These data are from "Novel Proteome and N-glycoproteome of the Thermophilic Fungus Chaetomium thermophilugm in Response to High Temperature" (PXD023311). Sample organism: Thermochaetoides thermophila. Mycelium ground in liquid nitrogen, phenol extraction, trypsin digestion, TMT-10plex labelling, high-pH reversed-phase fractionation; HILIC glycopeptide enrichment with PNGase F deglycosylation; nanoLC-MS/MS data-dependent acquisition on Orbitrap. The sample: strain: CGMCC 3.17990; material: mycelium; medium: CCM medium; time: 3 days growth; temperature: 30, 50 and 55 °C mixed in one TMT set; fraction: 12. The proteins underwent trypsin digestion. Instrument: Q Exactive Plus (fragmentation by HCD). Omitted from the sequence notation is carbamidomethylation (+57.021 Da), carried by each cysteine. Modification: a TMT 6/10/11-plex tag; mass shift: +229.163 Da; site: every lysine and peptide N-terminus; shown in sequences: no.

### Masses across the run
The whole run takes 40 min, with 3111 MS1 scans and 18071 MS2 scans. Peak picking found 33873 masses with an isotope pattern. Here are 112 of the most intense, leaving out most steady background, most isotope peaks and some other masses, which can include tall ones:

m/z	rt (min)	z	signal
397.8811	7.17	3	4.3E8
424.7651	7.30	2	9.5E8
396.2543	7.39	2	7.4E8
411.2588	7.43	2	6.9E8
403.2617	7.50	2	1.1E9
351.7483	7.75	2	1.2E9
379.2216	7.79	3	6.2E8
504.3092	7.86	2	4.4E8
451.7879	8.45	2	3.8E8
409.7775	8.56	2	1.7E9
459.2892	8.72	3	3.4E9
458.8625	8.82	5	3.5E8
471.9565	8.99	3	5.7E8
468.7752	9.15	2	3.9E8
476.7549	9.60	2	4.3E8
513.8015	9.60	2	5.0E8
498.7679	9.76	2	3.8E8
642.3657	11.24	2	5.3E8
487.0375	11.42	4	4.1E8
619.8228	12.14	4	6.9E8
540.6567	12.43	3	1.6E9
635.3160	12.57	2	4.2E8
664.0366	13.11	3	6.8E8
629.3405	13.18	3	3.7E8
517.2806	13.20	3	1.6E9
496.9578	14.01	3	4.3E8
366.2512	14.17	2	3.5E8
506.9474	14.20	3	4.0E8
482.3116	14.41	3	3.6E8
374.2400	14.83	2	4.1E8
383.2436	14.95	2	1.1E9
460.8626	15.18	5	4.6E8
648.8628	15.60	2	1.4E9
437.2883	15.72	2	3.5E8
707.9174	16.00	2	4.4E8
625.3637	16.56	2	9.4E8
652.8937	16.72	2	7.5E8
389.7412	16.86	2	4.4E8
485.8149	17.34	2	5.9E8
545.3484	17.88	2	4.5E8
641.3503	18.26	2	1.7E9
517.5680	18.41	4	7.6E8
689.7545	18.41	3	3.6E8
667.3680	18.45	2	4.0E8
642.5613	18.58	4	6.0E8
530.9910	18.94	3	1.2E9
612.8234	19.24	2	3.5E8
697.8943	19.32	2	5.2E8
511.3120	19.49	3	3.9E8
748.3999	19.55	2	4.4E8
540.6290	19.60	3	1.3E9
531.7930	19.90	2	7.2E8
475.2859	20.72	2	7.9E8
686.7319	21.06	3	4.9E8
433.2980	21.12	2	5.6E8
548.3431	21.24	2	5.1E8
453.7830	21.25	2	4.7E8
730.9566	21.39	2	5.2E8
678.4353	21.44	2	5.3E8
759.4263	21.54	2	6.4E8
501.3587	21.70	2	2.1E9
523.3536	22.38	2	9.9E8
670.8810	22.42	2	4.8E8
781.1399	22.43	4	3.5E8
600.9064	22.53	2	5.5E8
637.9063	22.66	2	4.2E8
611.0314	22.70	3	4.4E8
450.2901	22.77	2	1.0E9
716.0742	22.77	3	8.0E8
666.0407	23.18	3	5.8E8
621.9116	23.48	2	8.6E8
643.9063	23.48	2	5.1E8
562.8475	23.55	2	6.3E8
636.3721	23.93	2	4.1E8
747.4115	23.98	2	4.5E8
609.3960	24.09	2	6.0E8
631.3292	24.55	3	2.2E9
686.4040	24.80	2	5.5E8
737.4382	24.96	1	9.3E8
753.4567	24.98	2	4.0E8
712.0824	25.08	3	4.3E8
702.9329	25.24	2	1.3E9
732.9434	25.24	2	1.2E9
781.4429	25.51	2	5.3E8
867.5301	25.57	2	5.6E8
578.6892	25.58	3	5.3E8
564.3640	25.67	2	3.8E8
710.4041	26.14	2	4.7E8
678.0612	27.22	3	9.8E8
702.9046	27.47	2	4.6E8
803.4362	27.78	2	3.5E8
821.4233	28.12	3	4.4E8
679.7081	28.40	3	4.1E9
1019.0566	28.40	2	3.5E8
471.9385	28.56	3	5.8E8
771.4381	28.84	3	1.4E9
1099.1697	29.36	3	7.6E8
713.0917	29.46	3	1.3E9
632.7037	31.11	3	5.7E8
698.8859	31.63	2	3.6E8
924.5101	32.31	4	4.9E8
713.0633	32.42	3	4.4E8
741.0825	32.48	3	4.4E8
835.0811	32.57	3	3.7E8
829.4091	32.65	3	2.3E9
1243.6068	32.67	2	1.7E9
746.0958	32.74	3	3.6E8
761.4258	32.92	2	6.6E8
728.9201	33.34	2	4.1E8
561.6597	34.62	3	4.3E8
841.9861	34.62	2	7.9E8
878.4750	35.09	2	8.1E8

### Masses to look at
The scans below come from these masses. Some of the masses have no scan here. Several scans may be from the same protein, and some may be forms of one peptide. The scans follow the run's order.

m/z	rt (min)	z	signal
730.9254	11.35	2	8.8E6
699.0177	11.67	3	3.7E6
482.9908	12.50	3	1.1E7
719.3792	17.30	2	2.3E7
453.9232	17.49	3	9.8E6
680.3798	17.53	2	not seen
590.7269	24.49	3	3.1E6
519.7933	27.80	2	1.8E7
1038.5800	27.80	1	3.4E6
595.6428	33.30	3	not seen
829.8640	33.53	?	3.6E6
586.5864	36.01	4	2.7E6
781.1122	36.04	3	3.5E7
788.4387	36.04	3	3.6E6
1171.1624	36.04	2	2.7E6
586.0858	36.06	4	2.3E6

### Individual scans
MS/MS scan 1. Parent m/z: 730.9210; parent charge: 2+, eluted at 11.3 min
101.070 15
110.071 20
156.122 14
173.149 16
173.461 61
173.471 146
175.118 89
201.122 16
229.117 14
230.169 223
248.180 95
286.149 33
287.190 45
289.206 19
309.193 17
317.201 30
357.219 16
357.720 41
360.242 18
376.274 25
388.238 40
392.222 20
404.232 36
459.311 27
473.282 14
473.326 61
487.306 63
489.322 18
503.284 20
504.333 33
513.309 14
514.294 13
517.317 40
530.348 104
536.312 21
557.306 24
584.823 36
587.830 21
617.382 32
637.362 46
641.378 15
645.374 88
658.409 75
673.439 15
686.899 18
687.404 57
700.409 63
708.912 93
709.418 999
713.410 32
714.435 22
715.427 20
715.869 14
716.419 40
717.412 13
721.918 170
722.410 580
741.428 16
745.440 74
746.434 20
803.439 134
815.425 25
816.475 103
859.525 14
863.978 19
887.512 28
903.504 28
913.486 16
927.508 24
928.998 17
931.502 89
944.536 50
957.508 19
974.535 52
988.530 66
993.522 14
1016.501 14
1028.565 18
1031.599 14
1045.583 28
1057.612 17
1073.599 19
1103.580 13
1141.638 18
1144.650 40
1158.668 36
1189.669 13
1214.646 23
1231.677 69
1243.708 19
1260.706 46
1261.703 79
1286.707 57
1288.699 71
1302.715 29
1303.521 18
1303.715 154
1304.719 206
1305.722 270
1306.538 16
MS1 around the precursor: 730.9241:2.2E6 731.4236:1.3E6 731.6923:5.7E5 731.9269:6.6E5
Best match: SSLQASQGPK
P(correct): 90%
Source protein: Vacuolar protein sorting-associated protein 17 (CTHT_0037840, G0S876, Chaetomium thermophilum)
Interpreted peaks: imm(Q) = 101.070 | intact tag = 230.169 | a1 = 289.206 | b1 = 317.201 | y1 = 376.274 | b2 = 404.232 | y2 = 473.326 | a3 = 489.322 | b3 = 517.317 | y3 = 530.348 | a4 = 617.382 | y4-NH3 = 641.378 | b4 = 645.374 | y4 = 658.409 | prec-H2O++ = 721.918 | prec-NH3++ = 722.410 | y5 = 745.440 | b6 = 803.439 | y6 = 816.475 | a7 = 903.504 | b7-H2O = 913.486 | y7-NH3 = 927.508 | b7 = 931.502 | y7 = 944.536 | b8 = 988.530 | y8 = 1057.612 | y9 = 1144.650

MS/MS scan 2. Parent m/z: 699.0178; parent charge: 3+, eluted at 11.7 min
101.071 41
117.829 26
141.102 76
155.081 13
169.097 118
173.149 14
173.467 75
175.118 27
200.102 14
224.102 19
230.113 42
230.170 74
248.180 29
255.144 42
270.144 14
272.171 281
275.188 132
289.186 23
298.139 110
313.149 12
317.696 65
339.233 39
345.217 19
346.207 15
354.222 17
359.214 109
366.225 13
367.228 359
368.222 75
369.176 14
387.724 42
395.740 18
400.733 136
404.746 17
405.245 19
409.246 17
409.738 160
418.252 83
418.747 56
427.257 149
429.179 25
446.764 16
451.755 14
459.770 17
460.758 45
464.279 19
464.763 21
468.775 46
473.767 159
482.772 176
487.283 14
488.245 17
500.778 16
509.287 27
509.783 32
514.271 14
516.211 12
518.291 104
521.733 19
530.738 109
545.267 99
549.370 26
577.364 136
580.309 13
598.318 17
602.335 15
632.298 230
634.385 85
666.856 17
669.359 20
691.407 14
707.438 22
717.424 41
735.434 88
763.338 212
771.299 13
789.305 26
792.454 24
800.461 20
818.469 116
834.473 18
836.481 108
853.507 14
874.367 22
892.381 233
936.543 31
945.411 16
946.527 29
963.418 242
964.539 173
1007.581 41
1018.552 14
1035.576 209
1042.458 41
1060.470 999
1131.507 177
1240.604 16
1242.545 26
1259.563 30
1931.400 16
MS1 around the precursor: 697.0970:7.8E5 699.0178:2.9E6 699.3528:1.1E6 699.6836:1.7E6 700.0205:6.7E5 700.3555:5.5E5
Best match: HPLGTTQAPAEMSGSEPR
P(correct): 99%
Source protein: Extracellular membrane protein CFEM domain-containing protein (CTHT_0035170, G0S6Q0, Chaetomium thermophilum)
Interpreted peaks: imm(Q) = 101.071 | internal-AP-CO = 141.102 | internal-AP = 169.097 | y1 = 175.118 | internal-QA = 200.102 | internal-TQ = 230.113 | intact tag = 230.170 | y2-NH3 = 255.144 | y2 = 272.171 | b3++ = 289.186 | internal-PAE = 298.139 | b4++ = 317.696 | a1 = 339.233 | b5-H2O++ = 359.214 | b1 = 367.228 | b5++ = 368.222 | internal-APAE = 369.176 | b6-H2O++ = 409.738 | b6++ = 418.747 | internal-PAEM = 429.179 | b2 = 464.279 | b7-H2O++ = 473.767 | b7++ = 482.772 | y4 = 488.245 | b8-H2O++ = 509.287 | b8-NH3++ = 509.783 | internal-PAEMS = 516.211 | b8++ = 518.291 | y10-H2O++ = 521.733 | y10++ = 530.738 | y5 = 545.267 | a3 = 549.370 | b3 = 577.364 | internal-PLGTTQ = 598.318 | b10++ = 602.335 | y6 = 632.298 | b4 = 634.385 | b11++ = 666.856 | a5 = 707.438 | b5-H2O = 717.424 | b5 = 735.434 | y7 = 763.338 | b6-H2O = 818.469 | b6 = 836.481 | y8-H2O = 874.367 | y8 = 892.381 | a7 = 936.543 | y9-H2O = 945.411 | b7-H2O = 946.527 | y9 = 963.418 | b7 = 964.539 | a8 = 1007.581 | b8-NH3 = 1018.552 | b8 = 1035.576 | y10-H2O = 1042.458 | y10 = 1060.470 | y11 = 1131.507 | y12-NH3 = 1242.545 | y12 = 1259.563

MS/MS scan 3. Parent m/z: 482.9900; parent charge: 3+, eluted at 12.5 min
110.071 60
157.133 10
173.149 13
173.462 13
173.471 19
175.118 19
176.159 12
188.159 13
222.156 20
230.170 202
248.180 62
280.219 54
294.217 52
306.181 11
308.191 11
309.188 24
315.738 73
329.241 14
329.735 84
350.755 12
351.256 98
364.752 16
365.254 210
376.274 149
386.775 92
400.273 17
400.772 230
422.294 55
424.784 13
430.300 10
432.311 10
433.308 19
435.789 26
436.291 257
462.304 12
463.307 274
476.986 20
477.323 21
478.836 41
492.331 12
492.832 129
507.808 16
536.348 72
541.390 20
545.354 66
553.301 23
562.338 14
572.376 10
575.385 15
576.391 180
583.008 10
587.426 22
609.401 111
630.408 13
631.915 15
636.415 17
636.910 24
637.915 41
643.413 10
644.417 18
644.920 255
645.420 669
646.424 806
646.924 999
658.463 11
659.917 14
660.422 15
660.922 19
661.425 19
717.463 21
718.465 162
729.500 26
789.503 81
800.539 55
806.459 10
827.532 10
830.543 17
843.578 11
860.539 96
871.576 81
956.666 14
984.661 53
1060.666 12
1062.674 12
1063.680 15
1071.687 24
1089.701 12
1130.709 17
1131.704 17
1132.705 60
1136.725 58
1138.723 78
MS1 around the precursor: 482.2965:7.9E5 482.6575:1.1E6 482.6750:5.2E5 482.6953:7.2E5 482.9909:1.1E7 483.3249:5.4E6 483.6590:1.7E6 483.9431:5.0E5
Best match: KAAAALSK
P(correct): 99%
Source protein: Nascent polypeptide-associated complex subunit alpha-like UBA domain-containing protein (CTHT_0058830, G0SCY6, Chaetomium thermophilum)
Interpreted peaks: intact tag = 230.170 | b1++ = 294.217 | b2++ = 329.735 | b3++ = 365.254 | y1 = 376.274 | b4++ = 400.772 | b5++ = 436.291 | y2 = 463.307 | prec-H2O+++ = 476.986 | prec-H2O+++ iso1 = 477.323 | b6++ = 492.832 | b7++ = 536.348 | y3 = 576.391 | b1 = 587.426 | b2 = 658.463 | y5 = 718.465 | b3 = 729.500 | y6 = 789.503 | b4 = 800.539 | a5 = 843.578 | y7 = 860.539 | b5 = 871.576 | a6 = 956.666 | b6 = 984.661 | b7 = 1071.687

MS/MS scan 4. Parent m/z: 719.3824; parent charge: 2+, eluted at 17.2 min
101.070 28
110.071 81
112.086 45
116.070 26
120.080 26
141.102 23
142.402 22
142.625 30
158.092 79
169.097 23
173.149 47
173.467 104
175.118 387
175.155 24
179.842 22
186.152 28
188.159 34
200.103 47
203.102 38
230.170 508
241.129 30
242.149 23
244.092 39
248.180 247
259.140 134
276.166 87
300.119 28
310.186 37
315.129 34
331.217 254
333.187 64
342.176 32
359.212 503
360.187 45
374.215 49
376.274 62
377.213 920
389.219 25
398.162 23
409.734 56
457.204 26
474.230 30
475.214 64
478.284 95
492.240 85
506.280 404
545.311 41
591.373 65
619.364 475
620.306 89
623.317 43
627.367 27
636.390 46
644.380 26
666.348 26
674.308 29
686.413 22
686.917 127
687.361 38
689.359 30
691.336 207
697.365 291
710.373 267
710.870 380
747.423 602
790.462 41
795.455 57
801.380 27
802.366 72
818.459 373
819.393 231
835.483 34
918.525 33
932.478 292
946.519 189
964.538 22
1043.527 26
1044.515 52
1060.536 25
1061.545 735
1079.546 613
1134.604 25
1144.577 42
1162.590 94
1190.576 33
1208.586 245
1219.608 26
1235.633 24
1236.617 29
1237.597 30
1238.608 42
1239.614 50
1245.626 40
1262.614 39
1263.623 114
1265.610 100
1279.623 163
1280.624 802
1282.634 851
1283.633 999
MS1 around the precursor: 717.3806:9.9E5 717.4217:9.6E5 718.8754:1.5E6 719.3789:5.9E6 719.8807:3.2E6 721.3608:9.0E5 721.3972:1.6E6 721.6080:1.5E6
Best match: EFLQAQDTTR
P(correct): 99%
Source protein: Vacuolar protein sorting-associated protein 17 (CTHT_0037840, G0S876, Chaetomium thermophilum)
Interpreted peaks: imm(Q) = 101.070 | imm(R-NH3) = 112.086 | imm(F) = 120.080 | y1-NH3 = 158.092 | y1 = 175.118 | internal-QA = 200.103 | internal-TT = 203.102 | intact tag = 230.170 | internal-LQ = 242.149 | internal-QD = 244.092 | y2-NH3 = 259.140 | y2 = 276.166 | internal-AQD = 315.129 | a1 = 331.217 | b1 = 359.212 | y3-NH3 = 360.187 | y3 = 377.213 | internal-FLQ = 389.219 | y4-H2O = 474.230 | y4-NH3 = 475.214 | a2 = 478.284 | y4 = 492.240 | b2 = 506.280 | a3 = 591.373 | b3 = 619.364 | y6-NH3 = 674.308 | y6 = 691.336 | prec-H2O++ = 710.373 | prec-NH3++ = 710.870 | b4 = 747.423 | a5 = 790.462 | y7-H2O = 801.380 | y7-NH3 = 802.366 | b5 = 818.459 | y7 = 819.393 | a6 = 918.525 | y8 = 932.478 | b6 = 946.519 | b7-H2O = 1043.527 | b7-NH3 = 1044.515 | b7 = 1061.545 | y9 = 1079.546 | a8 = 1134.604 | b8-H2O = 1144.577 | b8 = 1162.590 | b9-H2O = 1245.626

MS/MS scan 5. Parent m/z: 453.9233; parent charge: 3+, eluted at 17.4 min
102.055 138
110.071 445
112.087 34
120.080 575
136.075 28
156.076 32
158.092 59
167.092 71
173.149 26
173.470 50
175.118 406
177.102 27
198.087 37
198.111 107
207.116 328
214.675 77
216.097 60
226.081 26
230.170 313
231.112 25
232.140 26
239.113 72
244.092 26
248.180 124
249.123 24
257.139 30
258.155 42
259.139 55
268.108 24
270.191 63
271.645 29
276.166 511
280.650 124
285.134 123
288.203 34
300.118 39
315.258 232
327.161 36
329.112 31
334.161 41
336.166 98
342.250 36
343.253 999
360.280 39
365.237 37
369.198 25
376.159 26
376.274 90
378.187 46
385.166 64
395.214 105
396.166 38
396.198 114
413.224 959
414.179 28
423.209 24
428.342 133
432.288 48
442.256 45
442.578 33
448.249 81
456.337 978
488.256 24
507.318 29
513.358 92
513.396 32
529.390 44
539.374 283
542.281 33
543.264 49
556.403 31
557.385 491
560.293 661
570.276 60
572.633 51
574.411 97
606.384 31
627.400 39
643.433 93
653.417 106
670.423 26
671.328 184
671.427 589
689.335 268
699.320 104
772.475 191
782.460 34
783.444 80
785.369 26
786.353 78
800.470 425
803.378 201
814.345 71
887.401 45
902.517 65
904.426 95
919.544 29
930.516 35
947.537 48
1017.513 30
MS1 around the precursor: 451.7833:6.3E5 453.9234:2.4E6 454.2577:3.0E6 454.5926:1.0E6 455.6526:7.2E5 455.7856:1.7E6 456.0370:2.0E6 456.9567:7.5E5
Best match: LITNEFHTR
P(correct): 99%
Source protein: GTP:AMP phosphotransferase, mitochondrial (ADK2, G0SHV0, Chaetomium thermophilum)
Interpreted peaks: imm(E) = 102.055 | imm(H) = 110.071 | imm(R-NH3) = 112.087 | imm(F) = 120.080 | y1-NH3 = 158.092 | y1 = 175.118 | internal-TN-H2O = 198.087 | y3-H2O++ = 198.111 | y3++ = 207.116 | internal-TN = 216.097 | internal-NE-H2O = 226.081 | intact tag = 230.170 | internal-HT = 239.113 | internal-NE = 244.092 | internal-FH-CO = 257.139 | y2-H2O = 258.155 | y2-NH3 = 259.139 | y4-H2O++ = 271.645 | y2 = 276.166 | y4++ = 280.650 | internal-FH = 285.134 | a1 = 315.258 | y5-H2O++ = 336.166 | b1 = 343.253 | y3-H2O = 395.214 | internal-EFH-H2O = 396.166 | y3-NH3 = 396.198 | y3 = 413.224 | internal-EFH = 414.179 | a2 = 428.342 | prec-NH3+++ = 448.249 | b2 = 456.337 | a3 = 529.390 | b3-H2O = 539.374 | y4-H2O = 542.281 | y4-NH3 = 543.264 | b3 = 557.385 | y4 = 560.293 | a4 = 643.433 | b4-H2O = 653.417 | y5-H2O = 671.328 | b4 = 671.427 | y5 = 689.335 | a5 = 772.475 | b5-H2O = 782.460 | b5-NH3 = 783.444 | y6-H2O = 785.369 | y6-NH3 = 786.353 | b5 = 800.470 | y6 = 803.378 | y7-NH3 = 887.401 | y7 = 904.426 | a6 = 919.544 | b6-NH3 = 930.516 | b6 = 947.537 | y8 = 1017.513

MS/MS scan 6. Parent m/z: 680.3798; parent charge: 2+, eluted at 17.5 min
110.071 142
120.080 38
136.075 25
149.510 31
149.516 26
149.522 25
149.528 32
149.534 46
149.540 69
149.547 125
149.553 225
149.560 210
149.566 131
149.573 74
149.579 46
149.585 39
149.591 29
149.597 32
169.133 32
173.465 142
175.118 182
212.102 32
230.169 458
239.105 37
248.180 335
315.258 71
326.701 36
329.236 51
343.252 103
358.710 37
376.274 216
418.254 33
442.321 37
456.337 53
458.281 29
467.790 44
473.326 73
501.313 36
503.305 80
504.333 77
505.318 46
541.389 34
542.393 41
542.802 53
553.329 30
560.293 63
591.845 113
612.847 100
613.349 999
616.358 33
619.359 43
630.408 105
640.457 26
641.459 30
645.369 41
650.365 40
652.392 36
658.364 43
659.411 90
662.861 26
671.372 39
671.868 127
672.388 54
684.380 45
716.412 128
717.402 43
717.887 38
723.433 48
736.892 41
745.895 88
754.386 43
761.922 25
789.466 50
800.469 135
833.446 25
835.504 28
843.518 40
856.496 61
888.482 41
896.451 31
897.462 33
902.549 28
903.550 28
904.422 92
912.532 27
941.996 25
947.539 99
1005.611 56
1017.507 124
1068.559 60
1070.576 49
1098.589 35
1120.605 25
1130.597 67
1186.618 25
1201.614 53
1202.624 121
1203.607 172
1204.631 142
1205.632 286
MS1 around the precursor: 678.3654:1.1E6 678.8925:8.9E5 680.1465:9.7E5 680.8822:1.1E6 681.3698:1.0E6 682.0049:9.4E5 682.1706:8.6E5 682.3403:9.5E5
Same neutral mass as scan 5, in a different charge state and at about the same time. The peaks in common include that scan's b1, b2, b5, b6, y1, y4, y7 and y8.
Best match: LITNEFHTR
P(correct): 98%
Source protein: GTP:AMP phosphotransferase, mitochondrial (ADK2, G0SHV0, Chaetomium thermophilum)
Interpreted peaks: imm(H) = 110.071 | imm(F) = 120.080 | y1 = 175.118 | intact tag = 230.169 | a1 = 315.258 | b1 = 343.252 | b2 = 456.337 | b7++ = 542.802 | y4 = 560.293 | prec-H2O++ = 671.372 | prec-NH3++ = 671.868 | b5 = 800.469 | y7 = 904.422 | b6 = 947.539 | y8 = 1017.507

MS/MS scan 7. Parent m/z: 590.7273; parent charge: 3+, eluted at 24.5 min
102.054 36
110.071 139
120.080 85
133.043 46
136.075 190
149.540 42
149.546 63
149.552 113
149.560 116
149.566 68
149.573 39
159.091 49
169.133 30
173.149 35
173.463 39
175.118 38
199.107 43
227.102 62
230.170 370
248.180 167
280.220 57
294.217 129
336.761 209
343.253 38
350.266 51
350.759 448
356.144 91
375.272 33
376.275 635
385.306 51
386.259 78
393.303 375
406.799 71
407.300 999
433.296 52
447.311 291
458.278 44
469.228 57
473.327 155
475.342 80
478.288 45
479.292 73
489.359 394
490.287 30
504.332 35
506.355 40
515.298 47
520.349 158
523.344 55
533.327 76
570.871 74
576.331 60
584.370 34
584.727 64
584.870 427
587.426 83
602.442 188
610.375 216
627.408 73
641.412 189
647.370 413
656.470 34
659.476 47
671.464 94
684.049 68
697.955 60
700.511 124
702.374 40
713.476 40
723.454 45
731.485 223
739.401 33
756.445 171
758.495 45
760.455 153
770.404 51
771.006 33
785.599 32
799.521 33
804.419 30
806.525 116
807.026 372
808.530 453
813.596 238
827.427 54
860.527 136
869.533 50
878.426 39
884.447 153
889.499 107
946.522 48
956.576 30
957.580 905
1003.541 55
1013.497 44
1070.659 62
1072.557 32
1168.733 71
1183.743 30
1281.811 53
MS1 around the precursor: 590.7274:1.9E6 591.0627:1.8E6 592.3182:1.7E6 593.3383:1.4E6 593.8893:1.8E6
Best match: KLLPEEIIK
P(correct): 99%
Source protein: tRNA-specific adenosine-34 deaminase subunit tad3-like protein (CTHT_0008340, G0S010, Chaetomium thermophilum)
Interpreted peaks: imm(E) = 102.054 | internal-PE-CO = 199.107 | internal-PE = 227.102 | intact tag = 230.170 | b1++ = 294.217 | b2++ = 350.759 | internal-PEE = 356.144 | y1 = 376.275 | b3++ = 407.300 | b4-NH3++ = 447.311 | internal-LPEE = 469.228 | y6++ = 479.292 | y2 = 489.359 | b5++ = 520.349 | prec-H2O+++ = 584.727 | b6++ = 584.870 | b1 = 587.426 | y3 = 602.442 | b7++ = 641.412 | b8++ = 697.955 | b2 = 700.511 | y4-H2O = 713.476 | y4 = 731.485 | a3 = 785.599 | b3 = 813.596 | y5 = 860.527 | y6 = 957.580 | y7 = 1070.659 | b6 = 1168.733 | y8 = 1183.743 | b7 = 1281.811

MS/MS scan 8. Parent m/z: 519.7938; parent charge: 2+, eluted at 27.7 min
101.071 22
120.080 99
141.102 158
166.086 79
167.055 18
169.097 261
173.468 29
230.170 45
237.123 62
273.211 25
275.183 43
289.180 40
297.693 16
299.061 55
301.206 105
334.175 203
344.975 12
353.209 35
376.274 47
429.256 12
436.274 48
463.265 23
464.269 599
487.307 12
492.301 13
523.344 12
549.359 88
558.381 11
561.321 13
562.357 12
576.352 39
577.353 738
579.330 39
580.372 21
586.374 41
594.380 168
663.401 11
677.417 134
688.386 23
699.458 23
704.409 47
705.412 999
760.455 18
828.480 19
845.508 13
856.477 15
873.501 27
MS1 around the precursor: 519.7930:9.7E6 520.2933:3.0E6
Best match: AYIQPAF
P(correct): 99%
Source protein: Nascent polypeptide-associated complex subunit alpha-like UBA domain-containing protein (CTHT_0058830, G0SCY6, Chaetomium thermophilum)
Interpreted peaks: imm(Q) = 101.071 | imm(F) = 120.080 | internal-PA-CO = 141.102 | y1 = 166.086 | internal-PA = 169.097 | intact tag = 230.170 | y2 = 237.123 | a1 = 273.211 | b1 = 301.206 | y3 = 334.175 | a2 = 436.274 | b2 = 464.269 | a3 = 549.359 | b3 = 577.353 | a4 = 677.417 | b4-NH3 = 688.386 | b4 = 705.412 | a6 = 845.508 | b6-NH3 = 856.477 | b6 = 873.501

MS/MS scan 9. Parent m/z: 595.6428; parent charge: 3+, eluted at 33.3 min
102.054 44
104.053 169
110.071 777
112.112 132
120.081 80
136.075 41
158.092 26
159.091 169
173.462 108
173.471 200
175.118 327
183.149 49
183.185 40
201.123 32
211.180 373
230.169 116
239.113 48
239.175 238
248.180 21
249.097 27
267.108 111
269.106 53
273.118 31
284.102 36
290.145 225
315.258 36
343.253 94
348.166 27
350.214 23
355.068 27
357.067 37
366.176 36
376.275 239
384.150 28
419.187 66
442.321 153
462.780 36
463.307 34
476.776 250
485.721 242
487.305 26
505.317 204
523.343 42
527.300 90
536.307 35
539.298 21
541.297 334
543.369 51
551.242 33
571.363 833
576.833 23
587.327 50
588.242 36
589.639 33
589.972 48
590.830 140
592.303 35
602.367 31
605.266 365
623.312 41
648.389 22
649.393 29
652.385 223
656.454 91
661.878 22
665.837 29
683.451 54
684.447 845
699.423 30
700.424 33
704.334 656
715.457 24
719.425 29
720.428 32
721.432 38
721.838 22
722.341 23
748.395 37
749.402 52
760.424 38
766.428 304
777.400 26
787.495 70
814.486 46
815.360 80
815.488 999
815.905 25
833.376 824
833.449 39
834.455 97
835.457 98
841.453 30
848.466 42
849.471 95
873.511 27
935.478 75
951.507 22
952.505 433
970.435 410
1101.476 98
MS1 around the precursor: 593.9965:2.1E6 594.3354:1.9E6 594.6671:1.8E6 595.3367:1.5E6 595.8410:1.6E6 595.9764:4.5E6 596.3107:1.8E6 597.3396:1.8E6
Best match: LVEIMHEVWEDR
P(correct): 99%
Source protein: Phosphoinositide phospholipase C (CTHT_0007830, G0RYT5, Chaetomium thermophilum)
Interpreted peaks: imm(E) = 102.054 | imm(M) = 104.053 | imm(H) = 110.071 | y1-NH3 = 158.092 | imm(W) = 159.091 | y1 = 175.118 | intact tag = 230.169 | internal-HE-CO = 239.113 | internal-HE-H2O = 249.097 | internal-HE = 267.108 | internal-MH = 269.106 | y2-NH3 = 273.118 | y2 = 290.145 | a1 = 315.258 | b1 = 343.253 | internal-HEV-H2O = 348.166 | internal-HEV = 366.176 | y3 = 419.187 | b2 = 442.321 | b6++ = 476.776 | y7++ = 485.721 | b7++ = 541.297 | a3 = 543.369 | y8++ = 551.242 | b3 = 571.363 | y4-NH3 = 588.242 | prec-H2O+++ = 589.639 | prec-NH3+++ = 589.972 | b8++ = 590.830 | y4 = 605.266 | a4 = 656.454 | b4 = 684.447 | y5 = 704.334 | y11++ = 721.838 | y11++ iso1 = 722.341 | b10++ = 748.395 | a5 = 787.495 | y6-H2O = 815.360 | b5 = 815.488 | y6 = 833.376 | y7 = 970.435 | y8 = 1101.476

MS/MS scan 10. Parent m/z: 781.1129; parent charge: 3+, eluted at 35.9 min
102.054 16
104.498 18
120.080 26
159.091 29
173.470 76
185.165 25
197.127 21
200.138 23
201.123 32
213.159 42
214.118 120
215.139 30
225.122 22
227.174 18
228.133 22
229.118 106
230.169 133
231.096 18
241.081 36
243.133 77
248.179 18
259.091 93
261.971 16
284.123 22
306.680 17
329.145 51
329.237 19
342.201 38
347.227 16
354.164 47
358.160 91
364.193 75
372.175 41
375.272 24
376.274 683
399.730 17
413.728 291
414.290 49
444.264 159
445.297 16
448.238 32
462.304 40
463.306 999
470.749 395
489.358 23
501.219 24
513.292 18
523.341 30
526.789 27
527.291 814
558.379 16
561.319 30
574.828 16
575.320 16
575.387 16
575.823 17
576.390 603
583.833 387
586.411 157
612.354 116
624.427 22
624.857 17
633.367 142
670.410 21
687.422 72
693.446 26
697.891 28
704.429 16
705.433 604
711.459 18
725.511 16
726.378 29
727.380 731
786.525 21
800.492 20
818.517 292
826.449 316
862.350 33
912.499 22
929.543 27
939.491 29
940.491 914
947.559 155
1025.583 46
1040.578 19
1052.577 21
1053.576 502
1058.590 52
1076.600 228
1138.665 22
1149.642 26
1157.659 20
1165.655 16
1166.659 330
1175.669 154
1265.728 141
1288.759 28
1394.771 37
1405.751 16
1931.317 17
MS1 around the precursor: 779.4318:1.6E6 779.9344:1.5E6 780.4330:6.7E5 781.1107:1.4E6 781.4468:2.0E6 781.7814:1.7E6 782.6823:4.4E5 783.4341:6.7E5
Best match: VDPADVNLLVEELELSK
P(correct): 99%
Source protein: Nascent polypeptide-associated complex subunit alpha-like UBA domain-containing protein (CTHT_0058830, G0SCY6, Chaetomium thermophilum)
Interpreted peaks: imm(E) = 102.054 | internal-LV-CO = 185.165 | internal-NL-CO = 200.138 | internal-LS = 201.123 | internal-LV = 213.159 | internal-VN = 214.118 | internal-EL-CO = 215.139 | internal-EL-H2O = 225.122 | internal-LL = 227.174 | internal-NL = 228.133 | internal-VE = 229.118 | intact tag = 230.169 | internal-EE-CO = 231.096 | internal-EE-H2O = 241.081 | internal-EL = 243.133 | internal-EE = 259.091 | internal-DPA = 284.123 | internal-DVN = 329.145 | b1 = 329.237 | internal-LVE = 342.201 | internal-EEL-H2O = 354.164 | internal-VEE = 358.160 | internal-EEL = 372.175 | y1 = 376.274 | b2 = 444.264 | y2-H2O = 445.297 | y2 = 463.306 | internal-EELE = 501.219 | y3-H2O = 558.379 | y3 = 576.390 | b4 = 612.354 | y4-H2O = 687.422 | y4 = 705.433 | b5 = 727.380 | y5 = 818.517 | b6 = 826.449 | a7 = 912.499 | y6-H2O = 929.543 | b7 = 940.491 | y6 = 947.559 | a8 = 1025.583 | b8 = 1053.576 | y7-H2O = 1058.590 | y7 = 1076.600 | a9 = 1138.665 | b9-NH3 = 1149.642 | y8-H2O = 1157.659 | b9 = 1166.659 | y8 = 1175.669 | b10 = 1265.728 | y9 = 1288.759 | b11 = 1394.771

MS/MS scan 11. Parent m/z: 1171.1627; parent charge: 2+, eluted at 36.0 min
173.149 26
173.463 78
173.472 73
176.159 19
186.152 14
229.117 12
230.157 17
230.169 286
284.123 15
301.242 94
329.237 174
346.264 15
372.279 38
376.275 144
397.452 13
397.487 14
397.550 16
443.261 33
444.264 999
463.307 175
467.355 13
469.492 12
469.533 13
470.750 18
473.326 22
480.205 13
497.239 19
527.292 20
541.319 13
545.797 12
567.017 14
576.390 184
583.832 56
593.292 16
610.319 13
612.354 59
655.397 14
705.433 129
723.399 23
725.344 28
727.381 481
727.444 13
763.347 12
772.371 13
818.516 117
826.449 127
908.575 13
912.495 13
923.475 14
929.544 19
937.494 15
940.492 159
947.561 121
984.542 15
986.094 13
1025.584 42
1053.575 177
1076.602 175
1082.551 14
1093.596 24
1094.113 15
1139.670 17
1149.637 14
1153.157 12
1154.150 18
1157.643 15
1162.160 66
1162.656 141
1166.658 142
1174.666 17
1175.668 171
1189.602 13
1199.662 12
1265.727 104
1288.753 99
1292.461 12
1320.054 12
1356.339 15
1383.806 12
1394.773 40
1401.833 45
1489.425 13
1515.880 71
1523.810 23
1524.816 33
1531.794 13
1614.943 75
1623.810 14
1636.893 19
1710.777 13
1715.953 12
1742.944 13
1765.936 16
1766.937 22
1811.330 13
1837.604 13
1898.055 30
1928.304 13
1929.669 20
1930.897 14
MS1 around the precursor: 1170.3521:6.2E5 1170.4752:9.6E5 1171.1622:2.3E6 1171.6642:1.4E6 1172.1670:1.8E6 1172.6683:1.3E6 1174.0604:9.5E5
Same neutral mass as scan 10, in a different charge state and at about the same time. Shared peaks include scan 10's y2, y3, y4, y5, y6, y7, y8 and y9.
Best match: VDPADVNLLVEELELSK
P(correct): 99%
Source protein: Nascent polypeptide-associated complex subunit alpha-like UBA domain-containing protein (CTHT_0058830, G0SCY6, Chaetomium thermophilum)
Interpreted peaks: internal-VE = 229.117 | intact tag = 230.169 | internal-DPA = 284.123 | a1 = 301.242 | b1 = 329.237 | y1 = 376.275 | b2 = 444.264 | y2 = 463.307 | b3 = 541.319 | y3 = 576.390 | internal-PADVNL = 610.319 | b4 = 612.354 | y4 = 705.433 | b5 = 727.381 | y5 = 818.516 | b6 = 826.449 | a7 = 912.495 | y6-H2O = 929.544 | b7 = 940.492 | y6 = 947.561 | a8 = 1025.584 | b8 = 1053.575 | y7 = 1076.602 | b9-NH3 = 1149.637 | prec-H2O++ = 1162.160 | prec-NH3++ = 1162.656 | b9 = 1166.658 | y8 = 1175.668 | b10 = 1265.727 | y9 = 1288.753 | b11 = 1394.773 | y10 = 1401.833 | y11 = 1515.880 | b12 = 1523.810 | b12 iso1 = 1524.816 | y12 = 1614.943 | b13 = 1636.893 | b14 = 1765.936 | b14 iso1 = 1766.937 | y15 = 1898.055

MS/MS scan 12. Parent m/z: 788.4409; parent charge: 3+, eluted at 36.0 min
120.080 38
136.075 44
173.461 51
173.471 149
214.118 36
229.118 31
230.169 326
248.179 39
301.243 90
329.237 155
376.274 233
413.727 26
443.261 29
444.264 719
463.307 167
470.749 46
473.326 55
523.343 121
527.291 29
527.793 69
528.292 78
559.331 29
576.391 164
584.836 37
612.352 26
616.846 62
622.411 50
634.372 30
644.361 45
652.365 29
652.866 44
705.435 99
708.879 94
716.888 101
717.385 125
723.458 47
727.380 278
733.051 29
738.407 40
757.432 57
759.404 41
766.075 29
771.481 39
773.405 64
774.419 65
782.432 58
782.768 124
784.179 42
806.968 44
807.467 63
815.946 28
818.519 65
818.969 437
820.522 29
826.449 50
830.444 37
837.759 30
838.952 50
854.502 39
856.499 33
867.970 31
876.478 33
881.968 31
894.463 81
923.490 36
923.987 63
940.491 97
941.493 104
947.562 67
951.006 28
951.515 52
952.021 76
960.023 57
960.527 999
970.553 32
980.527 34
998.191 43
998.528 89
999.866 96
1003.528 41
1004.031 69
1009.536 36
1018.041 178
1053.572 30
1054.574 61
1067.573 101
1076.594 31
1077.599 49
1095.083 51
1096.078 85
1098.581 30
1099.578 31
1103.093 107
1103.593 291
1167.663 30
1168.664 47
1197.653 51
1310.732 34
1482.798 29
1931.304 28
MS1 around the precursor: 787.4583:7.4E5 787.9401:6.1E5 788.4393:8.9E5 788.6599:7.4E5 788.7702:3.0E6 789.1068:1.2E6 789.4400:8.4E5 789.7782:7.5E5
Relative to scan 10, the neutral mass is about 21.98 Da heavier. Shared peaks include scan 10's b7, b8, y1, y2, y3, y4, y5 and y6. Moved by the same mass: that scan's y7 to 1098.581, y8 to 1197.653, y9 to 1310.732.
Best match: VDPADVNLLVEELELSK with a sodium ion in place of a proton (+21.982 Da); the site is not settled
P(correct): 90%
Source protein: Nascent polypeptide-associated complex subunit alpha-like UBA domain-containing protein (CTHT_0058830, G0SCY6, Chaetomium thermophilum)
Interpreted peaks: internal-VN = 214.118 | intact tag = 230.169 | a1 = 301.243 | b1 = 329.237 | y1 = 376.274 | b2 = 444.264 | y2 = 463.307 | y3 = 576.391 | b4 = 612.352 | y4 = 705.435 | b5 = 727.380 | prec-H2O+++ = 782.432 | prec-NH3+++ = 782.768 | y5 = 818.519 | y12++ = 818.969 | b6 = 826.449 | y13-NH3++ = 867.970 | y13++ = 876.478 | b7 = 940.491 | b7 iso1 = 941.493 | y6 = 947.562 | y15-H2O++ = 951.515 | y15-NH3++ = 952.021 | y15++ = 960.527 | y16-NH3++ = 1009.536 | y16++ = 1018.041 | b8 = 1053.572 | y7 = 1098.581 | y7 iso1 = 1099.578 | y8 = 1197.653 | y9 = 1310.732

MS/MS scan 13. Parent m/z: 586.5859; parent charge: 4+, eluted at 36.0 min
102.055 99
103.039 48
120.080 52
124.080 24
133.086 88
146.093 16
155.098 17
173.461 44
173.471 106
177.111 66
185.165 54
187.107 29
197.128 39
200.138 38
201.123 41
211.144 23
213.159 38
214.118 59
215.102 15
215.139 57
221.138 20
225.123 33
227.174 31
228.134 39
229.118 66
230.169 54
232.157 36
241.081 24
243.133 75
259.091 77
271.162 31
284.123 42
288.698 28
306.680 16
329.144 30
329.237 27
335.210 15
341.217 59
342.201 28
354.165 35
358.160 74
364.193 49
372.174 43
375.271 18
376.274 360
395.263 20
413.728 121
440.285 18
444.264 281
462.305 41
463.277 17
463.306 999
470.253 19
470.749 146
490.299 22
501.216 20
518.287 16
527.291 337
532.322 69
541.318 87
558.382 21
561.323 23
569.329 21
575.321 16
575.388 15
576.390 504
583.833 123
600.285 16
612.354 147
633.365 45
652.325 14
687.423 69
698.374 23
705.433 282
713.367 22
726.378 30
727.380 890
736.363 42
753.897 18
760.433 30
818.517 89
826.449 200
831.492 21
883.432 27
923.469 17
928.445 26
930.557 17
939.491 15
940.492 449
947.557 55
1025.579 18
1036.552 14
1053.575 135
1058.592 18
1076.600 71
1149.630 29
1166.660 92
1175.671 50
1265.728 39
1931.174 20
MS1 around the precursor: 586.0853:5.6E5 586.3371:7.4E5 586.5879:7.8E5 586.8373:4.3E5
Best match: VDPADVNLLVEELELSK selected as M+2
P(correct): 99%
Source protein: Nascent polypeptide-associated complex subunit alpha-like UBA domain-containing protein (CTHT_0058830, G0SCY6, Chaetomium thermophilum)
Interpreted peaks: imm(E) = 102.055 | internal-LV-CO = 185.165 | internal-DV-CO = 187.107 | internal-NL-CO = 200.138 | internal-LS = 201.123 | internal-LV = 213.159 | internal-VN = 214.118 | internal-DV = 215.102 | internal-EL-CO = 215.139 | internal-EL-H2O = 225.123 | internal-LL = 227.174 | internal-NL = 228.134 | internal-VE = 229.118 | intact tag = 230.169 | y2++ = 232.157 | internal-EE-H2O = 241.081 | internal-EL = 243.133 | internal-EE = 259.091 | internal-DPA = 284.123 | y3++ = 288.698 | internal-DVN = 329.144 | b1 = 329.237 | internal-NLL = 341.217 | internal-LVE = 342.201 | internal-EEL-H2O = 354.165 | internal-VEE = 358.160 | internal-EEL = 372.174 | y1 = 376.274 | internal-VNLL = 440.285 | b2 = 444.264 | y2 = 463.306 | internal-EELE = 501.216 | b3 = 541.318 | y3-H2O = 558.382 | y3 = 576.390 | b4 = 612.354 | y4-H2O = 687.423 | y4 = 705.433 | b5 = 727.380 | y5 = 818.517 | b6 = 826.449 | b7-NH3 = 923.469 | b7 = 940.492 | y6 = 947.557 | a8 = 1025.579 | b8-NH3 = 1036.552 | b8 = 1053.575 | y7-H2O = 1058.592 | y7 = 1076.600 | b9-NH3 = 1149.630 | b9 = 1166.660 | y8 = 1175.671 | b10 = 1265.728

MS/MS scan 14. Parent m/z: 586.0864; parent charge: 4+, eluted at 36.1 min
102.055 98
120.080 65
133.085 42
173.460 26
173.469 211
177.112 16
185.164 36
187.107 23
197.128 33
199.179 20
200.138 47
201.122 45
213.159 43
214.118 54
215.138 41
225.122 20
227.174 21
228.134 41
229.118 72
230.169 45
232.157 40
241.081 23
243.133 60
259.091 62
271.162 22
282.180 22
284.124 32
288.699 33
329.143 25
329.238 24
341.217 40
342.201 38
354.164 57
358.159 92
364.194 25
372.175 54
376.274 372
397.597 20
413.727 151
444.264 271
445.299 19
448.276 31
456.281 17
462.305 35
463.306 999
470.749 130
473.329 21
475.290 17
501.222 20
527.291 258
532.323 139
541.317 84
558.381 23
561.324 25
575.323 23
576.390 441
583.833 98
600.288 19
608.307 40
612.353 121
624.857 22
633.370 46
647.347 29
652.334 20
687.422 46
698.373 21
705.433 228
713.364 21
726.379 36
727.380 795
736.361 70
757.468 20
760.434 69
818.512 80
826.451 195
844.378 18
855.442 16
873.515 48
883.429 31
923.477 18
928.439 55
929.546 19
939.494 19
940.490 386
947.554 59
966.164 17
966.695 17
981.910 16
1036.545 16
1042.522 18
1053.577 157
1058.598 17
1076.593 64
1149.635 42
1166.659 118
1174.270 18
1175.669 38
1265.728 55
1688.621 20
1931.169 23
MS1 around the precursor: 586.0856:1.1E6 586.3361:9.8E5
The same neutral mass as scan 10, at another charge and at about the same time. Recurring here: scan 10's y1, y2, y3, y4, y5, y6, y7 and y8.
Best match: VDPADVNLLVEELELSK
P(correct): 99%
Source protein: Nascent polypeptide-associated complex subunit alpha-like UBA domain-containing protein (CTHT_0058830, G0SCY6, Chaetomium thermophilum)
Interpreted peaks: imm(E) = 102.055 | internal-LV-CO = 185.164 | internal-LL-CO = 199.179 | internal-NL-CO = 200.138 | internal-LS = 201.122 | internal-LV = 213.159 | internal-VN = 214.118 | internal-EL-CO = 215.138 | internal-EL-H2O = 225.122 | internal-LL = 227.174 | internal-NL = 228.134 | internal-VE = 229.118 | intact tag = 230.169 | y2++ = 232.157 | internal-EE-H2O = 241.081 | internal-EL = 243.133 | internal-EE = 259.091 | internal-DPA = 284.124 | y3++ = 288.699 | internal-DVN = 329.143 | b1 = 329.238 | internal-NLL = 341.217 | internal-LVE = 342.201 | internal-EEL-H2O = 354.164 | internal-VEE = 358.159 | internal-EEL = 372.175 | y1 = 376.274 | b2 = 444.264 | y2-H2O = 445.299 | y2 = 463.306 | b3 = 541.317 | y3-H2O = 558.381 | y3 = 576.390 | b4 = 612.353 | y4-H2O = 687.422 | y4 = 705.433 | b5 = 727.380 | y5 = 818.512 | b6 = 826.451 | y6-H2O = 929.546 | b7 = 940.490 | y6 = 947.554 | b8-NH3 = 1036.545 | b8 = 1053.577 | y7-H2O = 1058.598 | y7 = 1076.593 | b9-NH3 = 1149.635 | b9 = 1166.659 | y8 = 1175.669 | b10 = 1265.728

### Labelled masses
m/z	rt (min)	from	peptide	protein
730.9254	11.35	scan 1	SSLQASQGPK	Vacuolar protein sorting-associated protein 17 (G0S876)
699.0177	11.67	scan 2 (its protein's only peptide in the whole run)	HPLGTTQAPAEMSGSEPR	Extracellular membrane protein CFEM domain-containing protein (G0S6Q0) (rests on one peptide)
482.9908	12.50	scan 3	KAAAALSK	Nascent polypeptide-associated complex subunit alpha-like UBA domain-containing protein (G0SCY6)
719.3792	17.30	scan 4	EFLQAQDTTR	Vacuolar protein sorting-associated protein 17 (G0S876)
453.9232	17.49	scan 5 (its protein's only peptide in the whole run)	LITNEFHTR	ADK2 (rests on one peptide)
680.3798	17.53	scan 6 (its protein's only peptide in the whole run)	LITNEFHTR	ADK2 (rests on one peptide)
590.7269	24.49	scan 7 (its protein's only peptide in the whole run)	KLLPEEIIK	tRNA-specific adenosine-34 deaminase subunit tad3-like protein (G0S010) (rests on one peptide)
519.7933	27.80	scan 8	AYIQPAF	Nascent polypeptide-associated complex subunit alpha-like UBA domain-containing protein (G0SCY6)
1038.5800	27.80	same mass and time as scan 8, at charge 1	AYIQPAF	Nascent polypeptide-associated complex subunit alpha-like UBA domain-containing protein (G0SCY6)
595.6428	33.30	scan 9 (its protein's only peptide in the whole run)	LVEIMHEVWEDR	Phosphoinositide phospholipase C (G0RYT5) (rests on one peptide)
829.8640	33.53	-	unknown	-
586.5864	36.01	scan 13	VDPADVNLLVEELELSK selected as M+2	Nascent polypeptide-associated complex subunit alpha-like UBA domain-containing protein (G0SCY6)
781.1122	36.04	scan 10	VDPADVNLLVEELELSK	Nascent polypeptide-associated complex subunit alpha-like UBA domain-containing protein (G0SCY6)
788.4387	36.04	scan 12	VDPADVNLLVEELELSK plus a sodium ion in place of a proton (+21.982 Da), site not determined	Nascent polypeptide-associated complex subunit alpha-like UBA domain-containing protein (G0SCY6)
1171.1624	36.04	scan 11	VDPADVNLLVEELELSK	Nascent polypeptide-associated complex subunit alpha-like UBA domain-containing protein (G0SCY6)
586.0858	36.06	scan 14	VDPADVNLLVEELELSK	Nascent polypeptide-associated complex subunit alpha-like UBA domain-containing protein (G0SCY6)

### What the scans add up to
- Scans 1 and 4: 2 peptides of Vacuolar protein sorting-associated protein 17 (CTHT_0037840, G0S876, Chaetomium thermophilum). These scans cover residues 418-427 and 543-552 of its 643 residues.
- Scans 3, 8, 10, 11, 12, 13 and 14: 3 peptides of Nascent polypeptide-associated complex subunit alpha-like UBA domain-containing protein (CTHT_0058830, G0SCY6, Chaetomium thermophilum). These scans cover residues 35-42, 84-100 and 120-126 of its 126 residues.